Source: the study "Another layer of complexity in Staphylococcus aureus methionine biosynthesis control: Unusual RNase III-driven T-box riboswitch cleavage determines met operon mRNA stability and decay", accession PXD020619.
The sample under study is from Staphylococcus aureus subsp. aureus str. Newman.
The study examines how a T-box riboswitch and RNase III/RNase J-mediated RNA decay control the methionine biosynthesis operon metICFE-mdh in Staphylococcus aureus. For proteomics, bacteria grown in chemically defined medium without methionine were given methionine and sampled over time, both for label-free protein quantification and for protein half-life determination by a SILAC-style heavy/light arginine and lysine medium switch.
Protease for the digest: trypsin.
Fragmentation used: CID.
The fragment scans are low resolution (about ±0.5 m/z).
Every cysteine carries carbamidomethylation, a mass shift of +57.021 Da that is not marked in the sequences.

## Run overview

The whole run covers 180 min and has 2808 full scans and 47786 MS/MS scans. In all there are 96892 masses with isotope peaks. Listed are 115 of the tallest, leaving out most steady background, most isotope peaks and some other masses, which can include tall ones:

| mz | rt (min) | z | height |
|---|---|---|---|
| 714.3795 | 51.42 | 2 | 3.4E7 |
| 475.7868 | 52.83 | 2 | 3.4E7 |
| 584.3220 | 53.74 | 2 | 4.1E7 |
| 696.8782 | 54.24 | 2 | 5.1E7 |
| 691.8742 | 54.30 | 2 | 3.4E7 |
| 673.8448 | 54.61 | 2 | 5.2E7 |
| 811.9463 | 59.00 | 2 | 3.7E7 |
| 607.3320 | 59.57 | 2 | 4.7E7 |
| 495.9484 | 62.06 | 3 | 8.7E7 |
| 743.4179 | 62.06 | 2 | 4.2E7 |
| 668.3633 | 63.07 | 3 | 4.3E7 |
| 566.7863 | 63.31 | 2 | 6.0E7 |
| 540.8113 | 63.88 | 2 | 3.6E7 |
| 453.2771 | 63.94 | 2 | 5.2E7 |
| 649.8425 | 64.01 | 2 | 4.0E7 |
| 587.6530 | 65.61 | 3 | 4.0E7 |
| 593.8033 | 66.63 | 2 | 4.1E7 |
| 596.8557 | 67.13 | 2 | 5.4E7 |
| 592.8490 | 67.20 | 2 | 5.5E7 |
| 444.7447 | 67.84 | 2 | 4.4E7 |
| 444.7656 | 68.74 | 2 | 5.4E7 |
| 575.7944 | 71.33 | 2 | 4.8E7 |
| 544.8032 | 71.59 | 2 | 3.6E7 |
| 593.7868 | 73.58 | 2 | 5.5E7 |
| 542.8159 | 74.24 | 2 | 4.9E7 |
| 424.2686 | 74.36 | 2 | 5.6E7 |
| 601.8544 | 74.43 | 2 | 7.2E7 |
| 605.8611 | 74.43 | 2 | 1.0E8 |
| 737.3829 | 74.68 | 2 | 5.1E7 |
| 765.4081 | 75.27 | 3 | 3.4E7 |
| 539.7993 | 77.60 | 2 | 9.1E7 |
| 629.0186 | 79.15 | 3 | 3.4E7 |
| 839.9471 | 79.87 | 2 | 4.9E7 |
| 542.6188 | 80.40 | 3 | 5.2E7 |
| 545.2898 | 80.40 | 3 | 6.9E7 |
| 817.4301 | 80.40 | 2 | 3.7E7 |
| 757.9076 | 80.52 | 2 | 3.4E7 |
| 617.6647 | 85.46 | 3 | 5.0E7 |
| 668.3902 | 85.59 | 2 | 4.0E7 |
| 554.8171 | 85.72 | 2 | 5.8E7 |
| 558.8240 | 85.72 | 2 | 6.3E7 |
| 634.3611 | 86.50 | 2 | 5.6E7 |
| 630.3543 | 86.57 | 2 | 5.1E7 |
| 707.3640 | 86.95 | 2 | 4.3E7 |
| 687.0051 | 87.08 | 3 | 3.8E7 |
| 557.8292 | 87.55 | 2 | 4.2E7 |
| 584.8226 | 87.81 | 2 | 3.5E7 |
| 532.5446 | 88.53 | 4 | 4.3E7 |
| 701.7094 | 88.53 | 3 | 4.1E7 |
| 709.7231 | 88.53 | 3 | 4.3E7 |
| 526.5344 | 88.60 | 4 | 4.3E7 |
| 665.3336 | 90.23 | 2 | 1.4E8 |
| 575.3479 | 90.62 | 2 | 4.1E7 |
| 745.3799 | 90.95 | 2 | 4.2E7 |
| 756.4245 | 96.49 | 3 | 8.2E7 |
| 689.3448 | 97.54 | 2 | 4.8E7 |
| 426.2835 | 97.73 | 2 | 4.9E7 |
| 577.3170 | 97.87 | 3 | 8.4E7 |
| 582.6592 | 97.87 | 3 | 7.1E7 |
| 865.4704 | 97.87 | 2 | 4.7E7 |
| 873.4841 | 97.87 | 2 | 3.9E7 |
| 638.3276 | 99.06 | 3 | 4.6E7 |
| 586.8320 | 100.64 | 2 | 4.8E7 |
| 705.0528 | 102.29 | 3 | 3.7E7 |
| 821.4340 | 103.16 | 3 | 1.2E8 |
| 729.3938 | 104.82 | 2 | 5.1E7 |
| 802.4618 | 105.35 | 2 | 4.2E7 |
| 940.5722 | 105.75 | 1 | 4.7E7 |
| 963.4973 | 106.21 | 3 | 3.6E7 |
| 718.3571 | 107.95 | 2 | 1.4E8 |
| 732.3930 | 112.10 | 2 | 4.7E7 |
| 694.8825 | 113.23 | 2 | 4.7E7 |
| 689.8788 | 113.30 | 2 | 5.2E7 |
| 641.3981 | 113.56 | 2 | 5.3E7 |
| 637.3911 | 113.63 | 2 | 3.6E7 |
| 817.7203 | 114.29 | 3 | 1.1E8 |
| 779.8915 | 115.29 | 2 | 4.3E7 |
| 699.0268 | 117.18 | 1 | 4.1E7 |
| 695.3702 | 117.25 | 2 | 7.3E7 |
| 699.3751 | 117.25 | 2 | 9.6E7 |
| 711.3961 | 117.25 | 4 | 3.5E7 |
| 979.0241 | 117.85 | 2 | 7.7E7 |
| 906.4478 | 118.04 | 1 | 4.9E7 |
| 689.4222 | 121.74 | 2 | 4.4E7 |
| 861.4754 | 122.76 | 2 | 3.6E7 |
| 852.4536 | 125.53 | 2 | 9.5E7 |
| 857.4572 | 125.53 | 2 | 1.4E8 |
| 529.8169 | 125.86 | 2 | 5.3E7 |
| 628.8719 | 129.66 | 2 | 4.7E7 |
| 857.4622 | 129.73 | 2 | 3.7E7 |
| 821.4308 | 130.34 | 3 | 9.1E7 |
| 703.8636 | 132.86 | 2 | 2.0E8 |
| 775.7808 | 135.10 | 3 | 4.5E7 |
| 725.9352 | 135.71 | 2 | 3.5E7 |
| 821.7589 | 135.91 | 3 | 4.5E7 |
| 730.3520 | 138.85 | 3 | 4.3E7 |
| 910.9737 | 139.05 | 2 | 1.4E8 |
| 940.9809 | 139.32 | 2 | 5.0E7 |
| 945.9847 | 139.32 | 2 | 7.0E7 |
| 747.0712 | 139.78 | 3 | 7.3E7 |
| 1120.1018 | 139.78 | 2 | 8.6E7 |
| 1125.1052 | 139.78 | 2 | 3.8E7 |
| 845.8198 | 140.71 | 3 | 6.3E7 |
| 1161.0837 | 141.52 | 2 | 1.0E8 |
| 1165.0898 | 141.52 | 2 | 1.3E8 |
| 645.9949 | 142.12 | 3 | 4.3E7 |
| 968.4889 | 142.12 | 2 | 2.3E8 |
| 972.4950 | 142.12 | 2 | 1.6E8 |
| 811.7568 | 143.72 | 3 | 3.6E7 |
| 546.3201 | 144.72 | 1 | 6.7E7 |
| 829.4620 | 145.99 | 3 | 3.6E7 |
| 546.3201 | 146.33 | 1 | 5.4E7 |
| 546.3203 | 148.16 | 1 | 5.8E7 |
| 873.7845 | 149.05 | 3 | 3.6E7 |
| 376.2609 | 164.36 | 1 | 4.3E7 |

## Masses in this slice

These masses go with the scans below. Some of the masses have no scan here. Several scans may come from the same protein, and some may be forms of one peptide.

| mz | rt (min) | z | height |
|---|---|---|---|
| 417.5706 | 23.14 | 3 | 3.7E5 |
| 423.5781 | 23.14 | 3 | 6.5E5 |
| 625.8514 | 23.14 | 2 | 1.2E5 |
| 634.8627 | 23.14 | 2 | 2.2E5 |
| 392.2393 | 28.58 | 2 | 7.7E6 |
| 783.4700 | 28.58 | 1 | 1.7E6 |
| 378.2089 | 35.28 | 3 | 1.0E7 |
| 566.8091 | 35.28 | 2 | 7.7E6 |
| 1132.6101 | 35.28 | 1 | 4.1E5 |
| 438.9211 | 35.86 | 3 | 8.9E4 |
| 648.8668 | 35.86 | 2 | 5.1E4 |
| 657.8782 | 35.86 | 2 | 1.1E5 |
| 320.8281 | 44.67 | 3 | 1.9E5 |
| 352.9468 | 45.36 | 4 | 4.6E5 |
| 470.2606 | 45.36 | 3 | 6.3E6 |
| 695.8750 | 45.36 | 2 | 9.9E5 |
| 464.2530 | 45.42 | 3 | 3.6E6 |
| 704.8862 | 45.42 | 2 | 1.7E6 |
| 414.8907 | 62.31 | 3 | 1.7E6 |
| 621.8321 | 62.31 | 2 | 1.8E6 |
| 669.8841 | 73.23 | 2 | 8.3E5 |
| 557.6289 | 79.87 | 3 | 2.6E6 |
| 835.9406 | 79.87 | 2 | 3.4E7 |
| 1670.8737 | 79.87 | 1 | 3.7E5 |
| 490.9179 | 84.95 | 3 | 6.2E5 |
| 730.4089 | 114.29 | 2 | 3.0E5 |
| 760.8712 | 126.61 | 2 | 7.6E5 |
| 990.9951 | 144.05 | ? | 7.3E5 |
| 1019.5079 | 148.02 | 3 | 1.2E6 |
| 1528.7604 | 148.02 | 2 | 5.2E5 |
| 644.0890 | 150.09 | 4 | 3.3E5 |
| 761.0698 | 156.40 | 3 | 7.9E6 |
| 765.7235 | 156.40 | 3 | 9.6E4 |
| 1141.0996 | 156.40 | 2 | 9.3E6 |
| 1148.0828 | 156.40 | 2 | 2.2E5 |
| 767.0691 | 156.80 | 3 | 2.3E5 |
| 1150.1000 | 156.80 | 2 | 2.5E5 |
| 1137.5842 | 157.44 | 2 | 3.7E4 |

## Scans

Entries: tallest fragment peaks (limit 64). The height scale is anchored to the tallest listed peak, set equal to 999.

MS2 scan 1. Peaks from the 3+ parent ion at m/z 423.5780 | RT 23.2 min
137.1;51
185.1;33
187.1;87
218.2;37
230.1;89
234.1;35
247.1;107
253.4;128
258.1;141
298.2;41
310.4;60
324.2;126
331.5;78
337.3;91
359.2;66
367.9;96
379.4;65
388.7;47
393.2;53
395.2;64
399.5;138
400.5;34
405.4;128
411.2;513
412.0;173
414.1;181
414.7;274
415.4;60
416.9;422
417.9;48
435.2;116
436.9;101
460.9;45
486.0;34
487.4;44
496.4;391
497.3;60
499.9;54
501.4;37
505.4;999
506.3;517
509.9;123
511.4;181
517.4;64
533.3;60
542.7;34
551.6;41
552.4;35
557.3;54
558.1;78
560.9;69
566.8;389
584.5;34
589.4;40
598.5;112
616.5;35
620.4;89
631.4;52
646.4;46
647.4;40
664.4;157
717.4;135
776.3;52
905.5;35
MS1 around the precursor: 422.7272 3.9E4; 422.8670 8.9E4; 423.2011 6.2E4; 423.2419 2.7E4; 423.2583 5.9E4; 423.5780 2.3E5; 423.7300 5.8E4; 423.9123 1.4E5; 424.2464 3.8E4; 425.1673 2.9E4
Sequence: K[Label:13C(6)15N(2)]NIENGVAHIR[Label:13C(6)15N(4)] [very high, 99%]
Source protein: Small ribosomal subunit protein uS11 (rpsK, A6QJ67)
Interpreted peaks:
ion	m/z
y1	185.1
b4++	247.1
y2	298.2
y7++	388.7
y3	435.2
y9++	509.9
y10++	566.8
b6-H2O	646.4
b6	664.4
y7	776.3
y8	905.5

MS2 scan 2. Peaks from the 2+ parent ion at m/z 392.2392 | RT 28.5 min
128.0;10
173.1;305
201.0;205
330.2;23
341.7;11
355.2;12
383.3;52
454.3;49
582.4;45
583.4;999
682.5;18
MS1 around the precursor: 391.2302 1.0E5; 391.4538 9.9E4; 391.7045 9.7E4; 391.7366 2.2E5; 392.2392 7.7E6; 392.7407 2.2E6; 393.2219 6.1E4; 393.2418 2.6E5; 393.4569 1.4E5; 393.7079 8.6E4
Sequence: TVEVTVK[Label:13C(6)15N(2)] [very high, 99%]
Source protein: Small ribosomal subunit protein uS11 (rpsK, A6QJ67)
Interpreted peaks:
ion	m/z
a2	173.1
b2	201.0
b3	330.2
y3	355.2
prec-H2O++	383.3
y4	454.3
y5	583.4

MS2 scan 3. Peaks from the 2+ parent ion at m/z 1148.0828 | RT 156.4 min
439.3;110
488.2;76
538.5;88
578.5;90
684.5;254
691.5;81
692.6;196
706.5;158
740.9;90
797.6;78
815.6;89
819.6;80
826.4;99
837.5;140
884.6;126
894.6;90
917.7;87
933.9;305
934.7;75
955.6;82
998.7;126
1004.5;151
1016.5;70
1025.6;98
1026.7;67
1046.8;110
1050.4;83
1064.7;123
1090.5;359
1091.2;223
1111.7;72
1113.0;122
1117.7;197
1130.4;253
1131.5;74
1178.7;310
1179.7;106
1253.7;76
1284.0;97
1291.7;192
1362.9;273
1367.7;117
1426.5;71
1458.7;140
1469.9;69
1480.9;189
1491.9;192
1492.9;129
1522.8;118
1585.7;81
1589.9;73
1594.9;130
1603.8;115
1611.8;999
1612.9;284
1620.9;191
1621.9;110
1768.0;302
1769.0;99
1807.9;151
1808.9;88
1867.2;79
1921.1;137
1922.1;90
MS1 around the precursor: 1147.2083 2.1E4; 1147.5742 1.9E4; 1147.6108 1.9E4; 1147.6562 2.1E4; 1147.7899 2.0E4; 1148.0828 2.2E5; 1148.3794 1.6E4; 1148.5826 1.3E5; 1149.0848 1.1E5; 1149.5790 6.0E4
Sequence: none found

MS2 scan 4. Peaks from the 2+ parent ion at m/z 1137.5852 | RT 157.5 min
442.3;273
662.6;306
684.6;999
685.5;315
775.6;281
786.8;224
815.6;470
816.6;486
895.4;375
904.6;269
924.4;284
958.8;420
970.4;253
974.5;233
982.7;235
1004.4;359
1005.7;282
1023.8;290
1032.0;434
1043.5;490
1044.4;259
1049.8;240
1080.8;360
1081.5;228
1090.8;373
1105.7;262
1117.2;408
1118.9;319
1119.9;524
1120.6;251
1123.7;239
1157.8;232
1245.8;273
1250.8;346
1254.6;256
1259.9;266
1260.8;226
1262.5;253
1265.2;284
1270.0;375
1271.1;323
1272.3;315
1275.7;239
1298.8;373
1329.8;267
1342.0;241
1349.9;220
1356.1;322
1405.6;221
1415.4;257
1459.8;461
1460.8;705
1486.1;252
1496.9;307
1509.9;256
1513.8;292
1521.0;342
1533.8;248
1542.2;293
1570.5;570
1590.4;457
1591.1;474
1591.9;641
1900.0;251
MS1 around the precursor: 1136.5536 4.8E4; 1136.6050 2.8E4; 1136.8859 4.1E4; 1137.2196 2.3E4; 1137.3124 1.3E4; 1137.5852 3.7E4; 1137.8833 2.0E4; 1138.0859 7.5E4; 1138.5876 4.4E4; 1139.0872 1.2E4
Sequence: DALEVFEEAINN[Deamidated]IMPVLEVK [moderate, 80%] or DALEVFEEAIN[Deamidated]NIMPVLEVK [very low, 5%]
The fragments leave the site open.
Source protein: Small ribosomal subunit protein uS7 (rpsG, A6QEJ8)
Interpreted peaks under the best match:
ion	m/z
y6	684.6
y6 isotope	685.5
y7	815.6
b9	1004.4
y9	1043.5
y9 isotope	1044.4
y10	1157.8
b12-NH3	1329.8
y12	1342.0
b13	1459.8
b17	1900.0

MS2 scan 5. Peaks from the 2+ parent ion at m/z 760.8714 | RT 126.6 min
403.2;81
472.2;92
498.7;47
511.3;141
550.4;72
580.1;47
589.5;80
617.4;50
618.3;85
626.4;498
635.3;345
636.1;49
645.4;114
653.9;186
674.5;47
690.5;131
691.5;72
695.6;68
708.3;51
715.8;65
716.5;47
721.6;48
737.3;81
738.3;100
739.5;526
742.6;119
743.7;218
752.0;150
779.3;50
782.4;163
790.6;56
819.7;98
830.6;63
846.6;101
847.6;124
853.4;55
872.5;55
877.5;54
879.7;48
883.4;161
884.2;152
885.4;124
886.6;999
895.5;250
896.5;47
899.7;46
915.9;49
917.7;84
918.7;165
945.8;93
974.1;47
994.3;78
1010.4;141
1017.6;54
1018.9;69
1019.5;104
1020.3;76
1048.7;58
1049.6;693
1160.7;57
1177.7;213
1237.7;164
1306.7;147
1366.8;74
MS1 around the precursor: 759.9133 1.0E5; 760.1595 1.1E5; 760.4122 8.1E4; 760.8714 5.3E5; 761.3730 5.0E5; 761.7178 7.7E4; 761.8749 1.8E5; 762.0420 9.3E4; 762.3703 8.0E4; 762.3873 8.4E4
Sequence: DVEQYFLDNIEK[Label:13C(6)15N(2)] [very high, 99%]
Source protein: Putative 5'(3')-deoxyribonucleotidase (SAV0725, P66840)
Interpreted peaks:
ion	m/z
b4	472.2
y4	511.3
y9++	589.5
b5-H2O	617.4
b5-NH3	618.3
y5	626.4
b5	635.3
b5 isotope	636.1
y10++	653.9
y6-H2O	721.6
y6	739.5
prec-H2O++	752.0
b6	782.4
b7-H2O	877.5
y7	886.6
b7	895.5
b7 isotope	896.5
b8	1010.4
y8	1049.6
y9-NH3	1160.7
y9	1177.7
b10	1237.7
y10	1306.7

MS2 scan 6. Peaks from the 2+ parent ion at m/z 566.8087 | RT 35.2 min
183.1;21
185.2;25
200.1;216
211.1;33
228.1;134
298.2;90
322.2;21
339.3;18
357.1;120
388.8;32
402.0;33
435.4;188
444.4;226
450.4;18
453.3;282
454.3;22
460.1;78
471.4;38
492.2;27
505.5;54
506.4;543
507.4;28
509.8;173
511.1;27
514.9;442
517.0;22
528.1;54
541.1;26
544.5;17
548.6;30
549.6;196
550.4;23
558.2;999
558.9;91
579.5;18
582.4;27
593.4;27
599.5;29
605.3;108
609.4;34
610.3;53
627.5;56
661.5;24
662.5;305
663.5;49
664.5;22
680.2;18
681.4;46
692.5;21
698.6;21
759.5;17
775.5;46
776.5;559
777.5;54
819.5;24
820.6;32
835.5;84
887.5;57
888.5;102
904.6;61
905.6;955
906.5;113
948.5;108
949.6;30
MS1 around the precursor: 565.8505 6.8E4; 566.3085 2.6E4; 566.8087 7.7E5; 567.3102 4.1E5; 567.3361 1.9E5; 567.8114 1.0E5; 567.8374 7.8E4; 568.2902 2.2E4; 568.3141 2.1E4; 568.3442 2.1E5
Relative to scan 1, the neutral mass is about 136.11 Da lighter. Shared peaks include that scan's y1, y2, y3, y7, y7++, y8 and y9++.
Sequence: NIENGVAHIR[Label:13C(6)15N(4)] [very high, 99%]
Source protein: Small ribosomal subunit protein uS11 (rpsK, A6QJ67)
Interpreted peaks:
ion	m/z
y1	185.2
a2	200.1
b2-NH3	211.1
b2	228.1
y2	298.2
b3	357.1
y7++	388.8
y3	435.4
y8-H2O++	444.4
b4-H2O or y8++	453.3
b4	471.4
y4	506.4
y4 isotope	507.4
y9++	509.8
prec-H2O++	558.2
y5	605.3
b6-H2O	609.4
b6-NH3	610.3
b6	627.5
y6	662.5
y6 isotope	663.5
b7-NH3	681.4
b7	698.6
y7	776.5
y7 isotope	777.5
b8	835.5
y8-H2O	887.5
y8-NH3	888.5
y8	905.6
y8 isotope	906.5
b9	948.5
b9 isotope	949.6

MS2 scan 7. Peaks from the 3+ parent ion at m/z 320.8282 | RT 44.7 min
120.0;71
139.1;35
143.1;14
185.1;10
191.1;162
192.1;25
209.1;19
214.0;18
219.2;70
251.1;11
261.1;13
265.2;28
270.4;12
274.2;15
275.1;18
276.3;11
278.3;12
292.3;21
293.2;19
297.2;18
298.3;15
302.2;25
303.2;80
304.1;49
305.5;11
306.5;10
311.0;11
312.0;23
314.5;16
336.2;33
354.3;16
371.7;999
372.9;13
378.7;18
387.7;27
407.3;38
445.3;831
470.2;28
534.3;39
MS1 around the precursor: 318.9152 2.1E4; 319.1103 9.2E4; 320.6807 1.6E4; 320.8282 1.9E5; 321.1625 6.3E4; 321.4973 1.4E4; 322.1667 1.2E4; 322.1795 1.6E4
Sequence: AFAHYR[Label:13C(6)15N(4)]W [very high, 98%]
Source protein: Small ribosomal subunit protein uS7 (rpsG, A6QEJ8)
Interpreted peaks:
ion	m/z
immonium F	120.0
a2	191.1
b2	219.2
y4++	336.2
y5++	371.7
y6++	445.3
y3	534.3

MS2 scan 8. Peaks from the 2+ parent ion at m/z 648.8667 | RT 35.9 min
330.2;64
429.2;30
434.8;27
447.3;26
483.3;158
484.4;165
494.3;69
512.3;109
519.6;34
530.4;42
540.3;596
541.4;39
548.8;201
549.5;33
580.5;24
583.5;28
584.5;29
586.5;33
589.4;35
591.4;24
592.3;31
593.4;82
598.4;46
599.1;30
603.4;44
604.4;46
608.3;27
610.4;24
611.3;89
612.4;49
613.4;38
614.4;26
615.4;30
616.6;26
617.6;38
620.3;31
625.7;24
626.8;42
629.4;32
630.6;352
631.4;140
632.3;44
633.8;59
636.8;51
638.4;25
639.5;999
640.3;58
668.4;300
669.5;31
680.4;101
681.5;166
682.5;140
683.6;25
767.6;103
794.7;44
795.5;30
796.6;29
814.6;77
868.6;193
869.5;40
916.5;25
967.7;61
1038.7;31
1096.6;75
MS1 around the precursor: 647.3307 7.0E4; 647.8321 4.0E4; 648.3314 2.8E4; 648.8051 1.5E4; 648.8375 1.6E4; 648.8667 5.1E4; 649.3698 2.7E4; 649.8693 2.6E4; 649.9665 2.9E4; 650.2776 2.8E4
Against scan 2, the neutral mass is about 513.26 Da heavier. Shared peaks include scan 2's b3. Shifted by that mass: that scan's y3 to 868.6 (y9 here), y4 to 967.7 (y10 here), y5 to 1096.6 (y11 here).
Sequence: TVEVTVKGPGPGR [very high, 99%]
Source protein: Small ribosomal subunit protein uS11 (rpsK, A6QJ67)
Interpreted peaks:
ion	m/z
b3	330.2
b4	429.2
y9++	434.8
y5	483.3
y10++	484.4
b5-H2O	512.3
b5	530.4
y6	540.3
y6 isotope	541.4
y11++	548.8
b6-H2O	611.3
b6	629.4
prec-H2O++	639.5
y7	668.4
y7 isotope	669.5
y8	767.6
b8	814.6
y9	868.6
y9 isotope	869.5
y10	967.7
y11	1096.6

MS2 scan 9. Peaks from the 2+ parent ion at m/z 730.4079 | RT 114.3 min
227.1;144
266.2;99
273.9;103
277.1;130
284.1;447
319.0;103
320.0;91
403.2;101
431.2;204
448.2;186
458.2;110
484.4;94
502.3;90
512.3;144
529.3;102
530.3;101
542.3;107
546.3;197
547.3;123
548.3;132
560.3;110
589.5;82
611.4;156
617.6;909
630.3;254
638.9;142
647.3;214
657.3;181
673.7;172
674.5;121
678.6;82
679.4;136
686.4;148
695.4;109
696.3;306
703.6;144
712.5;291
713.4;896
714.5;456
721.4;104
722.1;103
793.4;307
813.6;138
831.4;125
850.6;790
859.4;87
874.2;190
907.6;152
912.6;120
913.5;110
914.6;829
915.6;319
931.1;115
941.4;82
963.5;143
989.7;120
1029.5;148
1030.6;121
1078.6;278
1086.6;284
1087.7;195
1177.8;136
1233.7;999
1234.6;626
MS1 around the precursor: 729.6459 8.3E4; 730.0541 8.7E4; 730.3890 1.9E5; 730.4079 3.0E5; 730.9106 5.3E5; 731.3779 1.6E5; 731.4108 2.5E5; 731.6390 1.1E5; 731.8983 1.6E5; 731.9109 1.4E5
Sequence: IIFGDPAVVMYVK[Label:13C(6)15N(2)] [very high, 99%]
Source protein: Peptidase U32 family protein (NWMN_1514, A0A0H3KD30)
Interpreted peaks:
ion	m/z
b2	227.1
a4	403.2
b4	431.2
b5	546.3
y4	548.3
y11++	617.6
y5-NH3	630.3
y5	647.3
a7	686.4
b7-H2O	696.3
prec-H2O++	721.4
b8	813.6
b9	912.6
y8	914.6
y8 isotope	915.6
y9	1029.5
y9 isotope	1030.6
y10	1086.6
y10 isotope	1087.7
y11	1233.7
y11 isotope	1234.6

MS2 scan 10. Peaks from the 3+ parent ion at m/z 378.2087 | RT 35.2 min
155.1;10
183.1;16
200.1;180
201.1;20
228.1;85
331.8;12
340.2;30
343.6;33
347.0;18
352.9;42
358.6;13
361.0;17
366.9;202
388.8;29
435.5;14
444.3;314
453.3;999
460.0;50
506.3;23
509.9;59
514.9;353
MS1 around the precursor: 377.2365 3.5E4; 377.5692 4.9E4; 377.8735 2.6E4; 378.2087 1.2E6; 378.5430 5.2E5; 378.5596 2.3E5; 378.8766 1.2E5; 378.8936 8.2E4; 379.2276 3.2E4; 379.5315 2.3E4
The same neutral mass as scan 6, in a different charge state and at about the same time. Recurring here: scan 6's b2, y4, y7++ and y9++.
Sequence: NIENGVAHIR[Label:13C(6)15N(4)] [very high, 99%]
Source protein: Small ribosomal subunit protein uS11 (rpsK, A6QJ67)
Interpreted peaks:
ion	m/z
a2	200.1
b2	228.1
y7++	388.8
y8-H2O++	444.3
y8++	453.3
y4	506.3
y9++	509.9

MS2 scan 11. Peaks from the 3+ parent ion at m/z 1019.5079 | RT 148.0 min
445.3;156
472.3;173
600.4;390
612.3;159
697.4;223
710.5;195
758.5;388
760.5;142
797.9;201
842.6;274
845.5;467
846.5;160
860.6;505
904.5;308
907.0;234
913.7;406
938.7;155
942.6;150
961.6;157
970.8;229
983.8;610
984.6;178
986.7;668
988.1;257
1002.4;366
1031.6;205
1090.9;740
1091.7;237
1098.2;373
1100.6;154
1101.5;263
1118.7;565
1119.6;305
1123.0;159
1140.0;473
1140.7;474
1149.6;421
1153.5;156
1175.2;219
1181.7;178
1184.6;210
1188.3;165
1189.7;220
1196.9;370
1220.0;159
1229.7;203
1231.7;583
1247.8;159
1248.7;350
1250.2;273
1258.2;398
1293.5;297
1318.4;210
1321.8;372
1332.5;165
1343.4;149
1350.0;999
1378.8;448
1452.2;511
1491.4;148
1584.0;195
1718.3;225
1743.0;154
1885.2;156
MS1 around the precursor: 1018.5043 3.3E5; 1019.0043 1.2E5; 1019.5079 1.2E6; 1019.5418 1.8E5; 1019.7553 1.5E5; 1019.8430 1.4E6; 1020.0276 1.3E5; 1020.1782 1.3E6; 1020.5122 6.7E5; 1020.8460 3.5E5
Sequence: STFNNTIVTITDEFGNALSWSSAGALGFK[Label:13C(6)15N(2)] [high, 90%]
Source protein: Small ribosomal subunit protein uS11 (rpsK, A6QJ67)
Interpreted peaks:
ion	m/z
y4	472.3
y6	600.4
y8	758.5
b7-H2O	760.5
y9	845.5
y9 isotope	846.5
b17-H2O++	904.5
b17++	913.7
y19++	983.8
y10	1031.6
y21++	1090.9
y11-H2O	1100.6
y11	1118.7
y11 isotope	1119.6
y22++	1140.0
b22-H2O++	1184.6
y23++	1196.9
y12	1231.7
b24-H2O++	1248.7
b25++	1293.5
b26++	1350.0

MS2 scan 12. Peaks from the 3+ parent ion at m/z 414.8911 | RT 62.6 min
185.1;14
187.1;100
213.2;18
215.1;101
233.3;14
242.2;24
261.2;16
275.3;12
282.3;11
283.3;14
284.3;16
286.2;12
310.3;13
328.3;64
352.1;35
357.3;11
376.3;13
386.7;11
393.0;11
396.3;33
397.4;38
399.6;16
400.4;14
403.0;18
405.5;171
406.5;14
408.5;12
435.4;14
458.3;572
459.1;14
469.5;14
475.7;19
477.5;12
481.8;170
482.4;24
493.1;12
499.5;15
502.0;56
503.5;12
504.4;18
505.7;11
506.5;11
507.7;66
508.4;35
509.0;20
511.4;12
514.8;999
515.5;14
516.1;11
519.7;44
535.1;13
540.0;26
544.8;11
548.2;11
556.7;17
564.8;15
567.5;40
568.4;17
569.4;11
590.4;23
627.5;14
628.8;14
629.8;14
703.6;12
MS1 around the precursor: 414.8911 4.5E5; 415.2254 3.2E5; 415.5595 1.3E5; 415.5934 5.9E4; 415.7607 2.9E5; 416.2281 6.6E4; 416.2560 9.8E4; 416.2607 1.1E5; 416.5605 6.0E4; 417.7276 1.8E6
Sequence: DVLPDPIHNSK[Label:13C(6)15N(2)] [very high, 99%]
Source protein: Small ribosomal subunit protein uS7 (rpsG, A6QEJ8)
Interpreted peaks:
ion	m/z
a2	187.1
b2	215.1
y2	242.2
b3	328.3
y6++	352.1
a4	397.4
y8++	458.3
y9++	514.8

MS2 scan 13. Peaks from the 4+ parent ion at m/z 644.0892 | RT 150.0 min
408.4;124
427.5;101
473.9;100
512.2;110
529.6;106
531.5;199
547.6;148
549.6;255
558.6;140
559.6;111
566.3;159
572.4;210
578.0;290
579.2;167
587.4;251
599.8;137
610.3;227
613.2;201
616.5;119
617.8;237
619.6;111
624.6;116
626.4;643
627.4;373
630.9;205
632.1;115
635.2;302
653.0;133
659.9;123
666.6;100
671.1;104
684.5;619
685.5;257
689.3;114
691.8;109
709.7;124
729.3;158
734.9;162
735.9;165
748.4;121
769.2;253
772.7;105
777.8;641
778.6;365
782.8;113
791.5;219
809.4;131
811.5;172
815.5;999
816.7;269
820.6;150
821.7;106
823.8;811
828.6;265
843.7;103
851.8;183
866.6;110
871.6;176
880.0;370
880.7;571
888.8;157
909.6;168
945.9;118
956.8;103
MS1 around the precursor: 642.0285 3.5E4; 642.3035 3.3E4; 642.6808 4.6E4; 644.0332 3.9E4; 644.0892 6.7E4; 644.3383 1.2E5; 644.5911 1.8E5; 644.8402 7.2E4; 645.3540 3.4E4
Sequence: SGRDALEVFEEAINNIMPVLEVK [high, 90%]
Source protein: Small ribosomal subunit protein uS7 (rpsG, A6QEJ8)
Interpreted peaks:
ion	m/z
y5	587.4
y11++	635.2
b12++	653.0
y12++	671.1
y6	684.5
y6 isotope	685.5
b13++	709.7
b7	729.3
y7	815.5
b15++	823.8
b8	828.6
b16++	880.0

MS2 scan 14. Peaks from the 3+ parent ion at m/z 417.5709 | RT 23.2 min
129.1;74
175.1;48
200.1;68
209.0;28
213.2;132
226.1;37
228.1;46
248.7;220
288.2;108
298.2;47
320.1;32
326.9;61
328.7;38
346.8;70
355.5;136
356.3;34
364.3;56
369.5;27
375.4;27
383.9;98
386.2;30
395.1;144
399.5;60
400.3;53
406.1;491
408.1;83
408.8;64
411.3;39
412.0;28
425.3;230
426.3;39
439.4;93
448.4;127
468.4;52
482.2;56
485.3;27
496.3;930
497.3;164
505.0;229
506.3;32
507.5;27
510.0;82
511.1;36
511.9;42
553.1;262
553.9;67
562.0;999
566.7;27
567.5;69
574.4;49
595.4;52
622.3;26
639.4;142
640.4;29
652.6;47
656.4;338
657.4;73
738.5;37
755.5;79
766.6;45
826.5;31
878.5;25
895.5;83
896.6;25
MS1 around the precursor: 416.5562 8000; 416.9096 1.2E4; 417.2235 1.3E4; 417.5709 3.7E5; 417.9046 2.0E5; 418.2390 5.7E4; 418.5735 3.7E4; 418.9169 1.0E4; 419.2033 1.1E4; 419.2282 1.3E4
Sequence: KNIENGVAHIR [very high, 99%]
Source protein: Small ribosomal subunit protein uS11 (rpsK, A6QJ67)
Interpreted peaks:
ion	m/z
y1	175.1
y3++	213.2
b2-NH3	226.1
y4++	248.7
y2	288.2
y5++	298.2
y6++	326.9
b6++	328.7
y7++	383.9
y3	425.3
y3 isotope	426.3
y8-H2O++	439.4
y8++	448.4
b4	485.3
y4	496.3
y4 isotope	497.3
y9++	505.0
y10++	562.0
y5	595.4
b6-NH3	639.4
b6-NH3 isotope	640.4
b6	656.4
b6 isotope	657.4
b7	755.5
y7	766.6
b8	826.5
y8	895.5
y8 isotope	896.6

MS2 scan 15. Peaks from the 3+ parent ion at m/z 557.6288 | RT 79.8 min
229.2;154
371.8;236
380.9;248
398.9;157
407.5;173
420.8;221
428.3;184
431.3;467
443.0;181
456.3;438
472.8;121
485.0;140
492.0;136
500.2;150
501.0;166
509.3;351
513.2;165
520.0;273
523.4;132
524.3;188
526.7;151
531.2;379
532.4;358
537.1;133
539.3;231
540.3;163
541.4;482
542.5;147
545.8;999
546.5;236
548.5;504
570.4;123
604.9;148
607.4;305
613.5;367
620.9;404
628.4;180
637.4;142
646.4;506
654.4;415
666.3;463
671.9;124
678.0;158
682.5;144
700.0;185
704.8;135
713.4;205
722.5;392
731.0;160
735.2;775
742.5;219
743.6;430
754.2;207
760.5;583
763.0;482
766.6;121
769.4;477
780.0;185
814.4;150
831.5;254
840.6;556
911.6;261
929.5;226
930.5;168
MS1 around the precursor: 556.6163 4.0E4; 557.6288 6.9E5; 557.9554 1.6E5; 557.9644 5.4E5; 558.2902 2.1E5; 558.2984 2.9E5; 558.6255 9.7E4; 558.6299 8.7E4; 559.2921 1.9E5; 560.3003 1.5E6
Sequence: LANEILDAANNTGGAVK [very high, 99%]
Source protein: Small ribosomal subunit protein uS7 (rpsG, A6QEJ8)
Interpreted peaks:
ion	m/z
y8++	380.9
b8++	420.8
b4	428.3
y5	431.3
b9++	456.3
y11++	509.3
b5-NH3	524.3
y6	532.4
b5	541.4
b5 isotope	542.5
b11++	570.4
b12++	620.9
y7-H2O	628.4
b6-NH3	637.4
y7	646.4
b6	654.4
b14++ or y14-H2O++	678.0
b15++	713.4
y8	760.5
b16++	763.0
b7	769.4
y9	831.5
b8	840.6
b9	911.6

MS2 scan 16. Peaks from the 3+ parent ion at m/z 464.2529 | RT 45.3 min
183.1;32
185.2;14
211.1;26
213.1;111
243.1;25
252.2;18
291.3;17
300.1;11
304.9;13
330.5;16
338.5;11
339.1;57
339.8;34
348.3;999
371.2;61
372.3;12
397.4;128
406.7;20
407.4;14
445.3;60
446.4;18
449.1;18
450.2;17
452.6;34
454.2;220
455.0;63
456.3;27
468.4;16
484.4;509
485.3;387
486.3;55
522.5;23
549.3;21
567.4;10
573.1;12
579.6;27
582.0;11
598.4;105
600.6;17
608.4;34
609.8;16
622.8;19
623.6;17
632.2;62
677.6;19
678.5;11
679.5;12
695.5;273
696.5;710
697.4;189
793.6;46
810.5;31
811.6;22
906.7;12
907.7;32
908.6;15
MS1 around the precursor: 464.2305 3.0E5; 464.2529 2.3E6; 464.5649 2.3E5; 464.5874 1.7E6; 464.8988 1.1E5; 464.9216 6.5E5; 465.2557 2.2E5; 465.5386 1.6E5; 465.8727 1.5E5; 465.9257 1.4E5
Sequence: RDVLPDPIHNSK [very high, 99%]
Source protein: Small ribosomal subunit protein uS7 (rpsG, A6QEJ8)
Interpreted peaks:
ion	m/z
y3	348.3
b3	371.2
b3 isotope	372.3
b7++	397.4
b8++ or y8++	454.2
b4	484.4
y4	485.3
y4 isotope	486.3
b9++	522.5
b10++	579.6
y5	598.4
y6	695.5
b6	696.5
b6 isotope	697.4
b7	793.6
y7	810.5
y8	907.7
y8 isotope	908.6

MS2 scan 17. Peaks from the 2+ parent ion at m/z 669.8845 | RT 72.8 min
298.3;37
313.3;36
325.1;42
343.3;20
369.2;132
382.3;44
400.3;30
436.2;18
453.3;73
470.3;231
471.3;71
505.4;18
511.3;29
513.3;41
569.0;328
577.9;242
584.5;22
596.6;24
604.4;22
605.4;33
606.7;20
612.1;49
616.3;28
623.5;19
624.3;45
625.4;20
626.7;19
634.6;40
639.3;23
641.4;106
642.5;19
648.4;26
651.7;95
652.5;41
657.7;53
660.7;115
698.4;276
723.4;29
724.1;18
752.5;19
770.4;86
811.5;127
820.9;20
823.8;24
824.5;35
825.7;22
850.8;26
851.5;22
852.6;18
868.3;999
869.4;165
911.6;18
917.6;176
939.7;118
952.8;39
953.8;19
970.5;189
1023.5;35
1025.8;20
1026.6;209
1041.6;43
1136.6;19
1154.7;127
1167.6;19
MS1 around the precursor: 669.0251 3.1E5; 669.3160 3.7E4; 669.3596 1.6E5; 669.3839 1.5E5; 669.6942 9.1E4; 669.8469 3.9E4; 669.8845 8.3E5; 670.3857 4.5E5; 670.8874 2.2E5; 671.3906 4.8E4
Sequence: ALQSAGLEVTAIR[Label:13C(6)15N(4)] [very high, 99%]
Source protein: Small ribosomal subunit protein uS11 (rpsK, A6QJ67)
Interpreted peaks:
ion	m/z
y2	298.3
b3	313.3
y3	369.2
b4-H2O	382.3
b4	400.3
y4	470.3
b6-NH3	511.3
y11-H2O++ or y5	569.0
y11++	577.9
b7-NH3	624.3
b7-NH3 isotope	625.4
b7	641.4
b7 isotope	642.5
prec-H2O++	660.7
y6	698.4
b8	770.4
y7	811.5
y8	868.3
y9	939.7
b10	970.5
b11-H2O	1023.5
y10	1026.6
b11	1041.6
y11 or b12	1154.7

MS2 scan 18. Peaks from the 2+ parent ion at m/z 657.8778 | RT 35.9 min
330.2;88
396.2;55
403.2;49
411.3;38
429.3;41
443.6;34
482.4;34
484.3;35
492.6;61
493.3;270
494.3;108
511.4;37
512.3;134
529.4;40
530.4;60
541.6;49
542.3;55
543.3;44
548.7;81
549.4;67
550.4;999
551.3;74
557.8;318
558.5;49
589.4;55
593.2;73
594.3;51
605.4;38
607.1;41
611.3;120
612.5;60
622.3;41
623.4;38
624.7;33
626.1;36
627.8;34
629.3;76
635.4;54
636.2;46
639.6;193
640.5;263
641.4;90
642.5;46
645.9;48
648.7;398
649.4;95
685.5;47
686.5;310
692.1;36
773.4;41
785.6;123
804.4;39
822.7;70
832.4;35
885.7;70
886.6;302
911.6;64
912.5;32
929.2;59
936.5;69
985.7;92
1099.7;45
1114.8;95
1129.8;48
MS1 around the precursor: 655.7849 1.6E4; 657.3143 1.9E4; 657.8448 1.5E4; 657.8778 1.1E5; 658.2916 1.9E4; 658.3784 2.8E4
Against scan 8, this peptide measures about 18.02 Da heavier. Recurring here: that scan's b3, b4 and b5. Moved by the same mass: that scan's y7 to 686.5, y8 to 785.6, y9 to 886.6, y10 to 985.7, y11 to 1114.8.
Sequence: TVEVTVK[Label:13C(6)15N(2)]GPGPGR[Label:13C(6)15N(4)] [very high, 99%]
Source protein: Small ribosomal subunit protein uS11 (rpsK, A6QJ67)
Interpreted peaks:
ion	m/z
b3	330.2
y4	396.2
b4-H2O	411.3
b4	429.3
y5	493.3
y5 isotope	494.3
b5-H2O	512.3
b5	530.4
y6	550.4
y6 isotope	551.3
y11++	557.8
b6-H2O	611.3
b6-H2O isotope	612.5
prec-H2O++	648.7
y7	686.5
y8	785.6
b8	822.7
y9	886.6
y10	985.7
y11	1114.8

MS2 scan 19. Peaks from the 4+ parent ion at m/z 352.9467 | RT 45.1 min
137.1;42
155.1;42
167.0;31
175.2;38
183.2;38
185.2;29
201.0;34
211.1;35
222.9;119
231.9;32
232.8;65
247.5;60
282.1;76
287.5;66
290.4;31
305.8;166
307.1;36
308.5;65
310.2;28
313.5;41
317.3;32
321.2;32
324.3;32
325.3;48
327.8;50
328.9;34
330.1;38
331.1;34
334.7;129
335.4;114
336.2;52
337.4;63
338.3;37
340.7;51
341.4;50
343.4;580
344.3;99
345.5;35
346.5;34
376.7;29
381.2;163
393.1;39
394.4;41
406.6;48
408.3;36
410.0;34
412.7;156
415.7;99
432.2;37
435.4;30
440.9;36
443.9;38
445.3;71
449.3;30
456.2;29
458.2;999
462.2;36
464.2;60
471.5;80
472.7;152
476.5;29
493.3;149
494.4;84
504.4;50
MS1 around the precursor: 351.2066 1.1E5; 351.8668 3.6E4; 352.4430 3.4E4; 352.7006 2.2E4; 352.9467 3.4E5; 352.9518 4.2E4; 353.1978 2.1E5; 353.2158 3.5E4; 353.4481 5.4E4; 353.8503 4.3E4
Sequence: R[Label:13C(6)15N(4)]DVLPDPIHNSK[Label:13C(6)15N(2)] [high, 90%]
Source protein: Small ribosomal subunit protein uS7 (rpsG, A6QEJ8)
Interpreted peaks:
ion	m/z
y1	155.1
b2	282.1
y6-H2O++ or y9+++	343.4
b3	381.2
y8++	458.2
y4	493.3

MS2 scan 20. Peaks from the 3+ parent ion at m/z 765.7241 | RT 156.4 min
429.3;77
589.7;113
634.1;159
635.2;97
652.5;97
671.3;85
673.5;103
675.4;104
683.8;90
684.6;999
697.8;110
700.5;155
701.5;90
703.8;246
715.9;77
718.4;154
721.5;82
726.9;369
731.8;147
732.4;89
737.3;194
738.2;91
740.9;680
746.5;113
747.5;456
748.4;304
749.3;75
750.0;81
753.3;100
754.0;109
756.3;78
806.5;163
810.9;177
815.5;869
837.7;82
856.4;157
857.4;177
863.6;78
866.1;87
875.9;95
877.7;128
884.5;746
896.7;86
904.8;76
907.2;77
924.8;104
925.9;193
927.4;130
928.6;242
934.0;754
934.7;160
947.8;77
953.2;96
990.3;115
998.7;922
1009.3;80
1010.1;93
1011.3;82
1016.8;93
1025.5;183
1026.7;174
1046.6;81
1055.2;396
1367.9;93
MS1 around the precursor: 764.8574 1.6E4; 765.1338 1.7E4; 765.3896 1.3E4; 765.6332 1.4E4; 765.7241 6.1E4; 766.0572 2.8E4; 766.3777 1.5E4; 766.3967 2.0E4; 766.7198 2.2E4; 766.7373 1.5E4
Compared with scan 13, this peptide measures about 278.18 Da lighter. Recurring here: scan 13's y7 and y12++. Moved by the same mass, divided by the ion's charge: scan 13's b16++ to 740.9 (b13++ here).
Sequence: DALEVFEEAINNIMPVLEVK, carrying a sodium ion in place of a proton (+21.982 Da) at an undetermined site [high, 90%]
Source protein: Small ribosomal subunit protein uS7 (rpsG, A6QEJ8)
Interpreted peaks:
ion	m/z
b4	429.3
y12++	671.3
b6	675.4
y6 or b12++	684.6
b13++	740.9
y13++	746.5
b14++	806.5
y14++	810.9
y7	815.5
y15++	884.5
b16++	904.8
y8	928.6
y16++	934.0
y17++	998.7
b18-H2O++	1016.8
b18++ or y9-NH3	1025.5
y18++	1055.2
b12	1367.9

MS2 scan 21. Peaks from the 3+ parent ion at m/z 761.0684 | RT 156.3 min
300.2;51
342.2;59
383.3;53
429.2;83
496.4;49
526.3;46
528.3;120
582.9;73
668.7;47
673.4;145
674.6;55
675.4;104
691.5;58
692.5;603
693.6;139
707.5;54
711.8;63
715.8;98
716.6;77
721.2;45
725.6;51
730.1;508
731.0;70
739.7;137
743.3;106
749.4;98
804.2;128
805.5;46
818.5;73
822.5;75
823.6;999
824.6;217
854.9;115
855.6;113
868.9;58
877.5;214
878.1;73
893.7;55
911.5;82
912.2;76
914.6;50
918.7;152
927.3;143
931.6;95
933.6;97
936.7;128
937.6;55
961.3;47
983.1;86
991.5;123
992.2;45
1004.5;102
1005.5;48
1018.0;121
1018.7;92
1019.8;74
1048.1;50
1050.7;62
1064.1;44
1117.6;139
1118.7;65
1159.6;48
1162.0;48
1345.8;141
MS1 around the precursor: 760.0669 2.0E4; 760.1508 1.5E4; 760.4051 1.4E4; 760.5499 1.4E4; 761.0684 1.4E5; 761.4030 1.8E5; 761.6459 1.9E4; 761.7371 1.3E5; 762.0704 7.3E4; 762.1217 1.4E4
Compared with scan 20, the neutral mass is about 13.97 Da lighter. Shared peaks include scan 20's b4 and b6. Shifted by that mass, divided by the ion's charge: scan 20's y13++ to 739.7, y14++ to 804.2, y15++ to 877.5, y16++ to 927.3, y17++ to 991.5.
Sequence: DALEVFEEAINNIMPVLEVK[Label:13C(6)15N(2)] [very high, 99%]
Source protein: Small ribosomal subunit protein uS7 (rpsG, A6QEJ8)
Interpreted peaks:
ion	m/z
b3	300.2
y3	383.3
b4	429.2
y4	496.4
b5	528.3
y10++	582.9
b12++	673.4
b6	675.4
y6	692.5
y6 isotope	693.6
b13++	730.1
y13++	739.7
y14++	804.2
y7-H2O	805.5
y7	823.6
y7 isotope	824.6
y15++	877.5
b16++	893.7
y16++	927.3
b8	933.6
y8	936.7
y8 isotope	937.6
y17++	991.5
b9	1004.5
y18++	1048.1
y9	1050.7
b19++	1064.1
b10	1117.6
b10 isotope	1118.7
b12	1345.8

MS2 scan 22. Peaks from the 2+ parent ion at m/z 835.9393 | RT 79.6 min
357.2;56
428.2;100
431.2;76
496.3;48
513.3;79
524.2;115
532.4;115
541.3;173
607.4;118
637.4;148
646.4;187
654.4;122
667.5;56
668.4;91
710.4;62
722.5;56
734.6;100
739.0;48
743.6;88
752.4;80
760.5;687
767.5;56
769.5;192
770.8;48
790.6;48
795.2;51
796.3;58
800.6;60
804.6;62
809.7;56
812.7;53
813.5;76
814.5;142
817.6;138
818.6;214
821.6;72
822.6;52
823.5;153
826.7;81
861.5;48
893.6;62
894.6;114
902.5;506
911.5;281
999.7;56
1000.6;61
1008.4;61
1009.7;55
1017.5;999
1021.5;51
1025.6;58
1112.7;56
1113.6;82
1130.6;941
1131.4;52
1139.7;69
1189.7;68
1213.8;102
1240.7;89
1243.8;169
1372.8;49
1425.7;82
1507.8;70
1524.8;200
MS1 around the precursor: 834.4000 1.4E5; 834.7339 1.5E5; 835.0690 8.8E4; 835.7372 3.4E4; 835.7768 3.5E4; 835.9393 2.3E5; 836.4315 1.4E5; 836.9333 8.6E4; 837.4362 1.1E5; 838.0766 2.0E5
The same neutral mass as scan 15, in a different charge state and at about the same time. Recurring here: scan 15's b5, b6, b7, b9, y5, y6, y7 and y8.
Sequence: LANEILDAANNTGGAVK [very high, 99%]
Source protein: Small ribosomal subunit protein uS7 (rpsG, A6QEJ8)
Interpreted peaks:
ion	m/z
y4-NH3	357.2
b4	428.2
y5	431.2
a5	513.3
b5-NH3	524.2
y6	532.4
b5	541.3
b6-NH3	637.4
y7	646.4
b6	654.4
b7-NH3	752.4
y8	760.5
b7	769.5
y9-H2O	813.5
y9-NH3	814.5
b8-NH3	823.5
b9-H2O	893.6
b9-NH3	894.6
y10	902.5
b9	911.5
y11-NH3	1000.6
b10-NH3	1008.4
y11	1017.5
b10	1025.6
y12-H2O	1112.7
y12-NH3	1113.6
y12	1130.6
y12 isotope	1131.4
b11	1139.7
b12	1240.7
y13	1243.8
y14	1372.8
b15	1425.7
b16-NH3	1507.8
b16	1524.8

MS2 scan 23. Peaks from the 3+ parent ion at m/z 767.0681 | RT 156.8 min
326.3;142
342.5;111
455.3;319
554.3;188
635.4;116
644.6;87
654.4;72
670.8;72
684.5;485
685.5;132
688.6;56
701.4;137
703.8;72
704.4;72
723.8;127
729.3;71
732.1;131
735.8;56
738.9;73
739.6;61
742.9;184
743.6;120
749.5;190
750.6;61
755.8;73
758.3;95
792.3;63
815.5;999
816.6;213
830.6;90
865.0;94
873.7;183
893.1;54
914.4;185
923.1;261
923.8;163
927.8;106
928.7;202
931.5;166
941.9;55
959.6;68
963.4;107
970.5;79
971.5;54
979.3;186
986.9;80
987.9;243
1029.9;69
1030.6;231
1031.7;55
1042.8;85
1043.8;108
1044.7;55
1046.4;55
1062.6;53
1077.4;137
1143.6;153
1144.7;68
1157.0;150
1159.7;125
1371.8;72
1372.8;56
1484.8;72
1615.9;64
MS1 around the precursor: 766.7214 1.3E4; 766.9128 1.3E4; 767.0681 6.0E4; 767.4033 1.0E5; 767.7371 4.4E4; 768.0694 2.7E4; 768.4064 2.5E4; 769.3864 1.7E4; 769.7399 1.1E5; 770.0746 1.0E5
Relative to scan 20, the neutral mass is about 4.03 Da heavier. Recurring here: scan 20's y7 and y8. Shifted by that mass, divided by the ion's charge: that scan's b12 to 1371.8, b13++ to 742.9.
Sequence: [Delta:H(2)C(2)]-DALEVFEEAINNIMPVLEVK [high, 90%]
Source protein: Small ribosomal subunit protein uS7 (rpsG, A6QEJ8)
Interpreted peaks:
ion	m/z
b3	326.3
b4	455.3
b5	554.3
y11++	635.4
y12++	670.8
y6	684.5
y6 isotope	685.5
b6	701.4
b13++	742.9
y7	815.5
y7 isotope	816.6
b7	830.6
y15++	873.7
y16++	923.1
y8	928.7
b8	959.6
b17++	963.4
y17++	987.9
b9	1030.6
b9 isotope	1031.7
y9	1042.8
b19++	1077.4
b10	1143.6
b10 isotope	1144.7
b12	1371.8
b12 isotope	1372.8
b13	1484.8
b14	1615.9

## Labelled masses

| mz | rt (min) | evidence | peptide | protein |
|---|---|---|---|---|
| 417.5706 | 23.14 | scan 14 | KNIENGVAHIR | rpsK |
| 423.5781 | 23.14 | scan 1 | K[Label:13C(6)15N(2)]NIENGVAHIR[Label:13C(6)15N(4)] | rpsK |
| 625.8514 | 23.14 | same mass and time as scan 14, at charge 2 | KNIENGVAHIR | rpsK |
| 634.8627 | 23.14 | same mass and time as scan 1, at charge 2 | K[Label:13C(6)15N(2)]NIENGVAHIR[Label:13C(6)15N(4)] | rpsK |
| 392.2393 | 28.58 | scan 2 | TVEVTVK[Label:13C(6)15N(2)] | rpsK |
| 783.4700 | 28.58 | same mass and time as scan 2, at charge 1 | TVEVTVK[Label:13C(6)15N(2)] | rpsK |
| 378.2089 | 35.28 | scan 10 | NIENGVAHIR[Label:13C(6)15N(4)] | rpsK |
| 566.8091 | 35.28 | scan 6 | NIENGVAHIR[Label:13C(6)15N(4)] | rpsK |
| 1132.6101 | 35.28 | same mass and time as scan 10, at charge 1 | NIENGVAHIR[Label:13C(6)15N(4)] | rpsK |
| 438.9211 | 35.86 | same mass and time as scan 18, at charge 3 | TVEVTVK[Label:13C(6)15N(2)]GPGPGR[Label:13C(6)15N(4)] | rpsK |
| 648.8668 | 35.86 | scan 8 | TVEVTVKGPGPGR | rpsK |
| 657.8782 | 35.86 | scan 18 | TVEVTVK[Label:13C(6)15N(2)]GPGPGR[Label:13C(6)15N(4)] | rpsK |
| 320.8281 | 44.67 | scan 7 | AFAHYR[Label:13C(6)15N(4)]W | rpsG |
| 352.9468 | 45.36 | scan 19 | R[Label:13C(6)15N(4)]DVLPDPIHNSK[Label:13C(6)15N(2)] | rpsG |
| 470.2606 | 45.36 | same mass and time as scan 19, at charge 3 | R[Label:13C(6)15N(4)]DVLPDPIHNSK[Label:13C(6)15N(2)] | rpsG |
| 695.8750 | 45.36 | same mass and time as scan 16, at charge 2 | RDVLPDPIHNSK | rpsG |
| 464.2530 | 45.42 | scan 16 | RDVLPDPIHNSK | rpsG |
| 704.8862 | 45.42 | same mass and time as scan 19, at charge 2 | R[Label:13C(6)15N(4)]DVLPDPIHNSK[Label:13C(6)15N(2)] | rpsG |
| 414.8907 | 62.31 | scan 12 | DVLPDPIHNSK[Label:13C(6)15N(2)] | rpsG |
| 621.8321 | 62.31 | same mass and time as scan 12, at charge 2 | DVLPDPIHNSK[Label:13C(6)15N(2)] | rpsG |
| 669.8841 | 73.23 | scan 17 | ALQSAGLEVTAIR[Label:13C(6)15N(4)] | rpsK |
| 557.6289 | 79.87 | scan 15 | LANEILDAANNTGGAVK | rpsG |
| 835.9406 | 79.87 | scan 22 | LANEILDAANNTGGAVK | rpsG |
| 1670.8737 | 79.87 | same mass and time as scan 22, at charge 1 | LANEILDAANNTGGAVK | rpsG |
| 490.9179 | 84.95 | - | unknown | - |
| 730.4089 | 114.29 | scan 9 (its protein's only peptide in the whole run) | IIFGDPAVVMYVK[Label:13C(6)15N(2)] | Peptidase U32 family protein (A0A0H3KD30) (rests on one peptide) |
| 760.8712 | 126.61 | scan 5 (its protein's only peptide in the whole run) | DVEQYFLDNIEK[Label:13C(6)15N(2)] | SAV0725 (rests on one peptide) |
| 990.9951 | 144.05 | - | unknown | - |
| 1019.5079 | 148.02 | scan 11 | STFNNTIVTITDEFGNALSWSSAGALGFK[Label:13C(6)15N(2)] | rpsK |
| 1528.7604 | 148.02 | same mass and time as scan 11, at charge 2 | STFNNTIVTITDEFGNALSWSSAGALGFK[Label:13C(6)15N(2)] | rpsK |
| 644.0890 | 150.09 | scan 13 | SGRDALEVFEEAINNIMPVLEVK | rpsG |
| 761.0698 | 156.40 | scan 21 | DALEVFEEAINNIMPVLEVK[Label:13C(6)15N(2)] | rpsG |
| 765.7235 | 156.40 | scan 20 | DALEVFEEAINNIMPVLEVK and a sodium ion in place of a proton (+21.982 Da), position not fixed by the fragments | rpsG |
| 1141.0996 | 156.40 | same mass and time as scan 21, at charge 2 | DALEVFEEAINNIMPVLEVK[Label:13C(6)15N(2)] | rpsG |
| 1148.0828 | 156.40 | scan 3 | unknown | - |
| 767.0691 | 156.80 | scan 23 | [Delta:H(2)C(2)]-DALEVFEEAINNIMPVLEVK | rpsG |
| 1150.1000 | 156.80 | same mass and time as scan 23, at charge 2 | [Delta:H(2)C(2)]-DALEVFEEAINNIMPVLEVK | rpsG |
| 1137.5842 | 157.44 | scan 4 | DALEVFEEAINN[Deamidated]IMPVLEVK (site uncertain) | rpsG |

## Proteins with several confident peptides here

- Scans 1, 2, 6, 8, 10, 11, 14, 17 and 18: 6 peptides of Small ribosomal subunit protein uS11 (rpsK, A6QJ67). These scans cover residues 14-53, 81-93 and 99-111 of its 129 residues.
- Scans 4, 7, 12, 13, 15, 16, 19, 20, 21, 22 and 23: 6 peptides of Small ribosomal subunit protein uS7 (rpsG, A6QEJ8). These scans cover residues 10-21, 54-76, 120-136 and 150-156 of its 156 residues.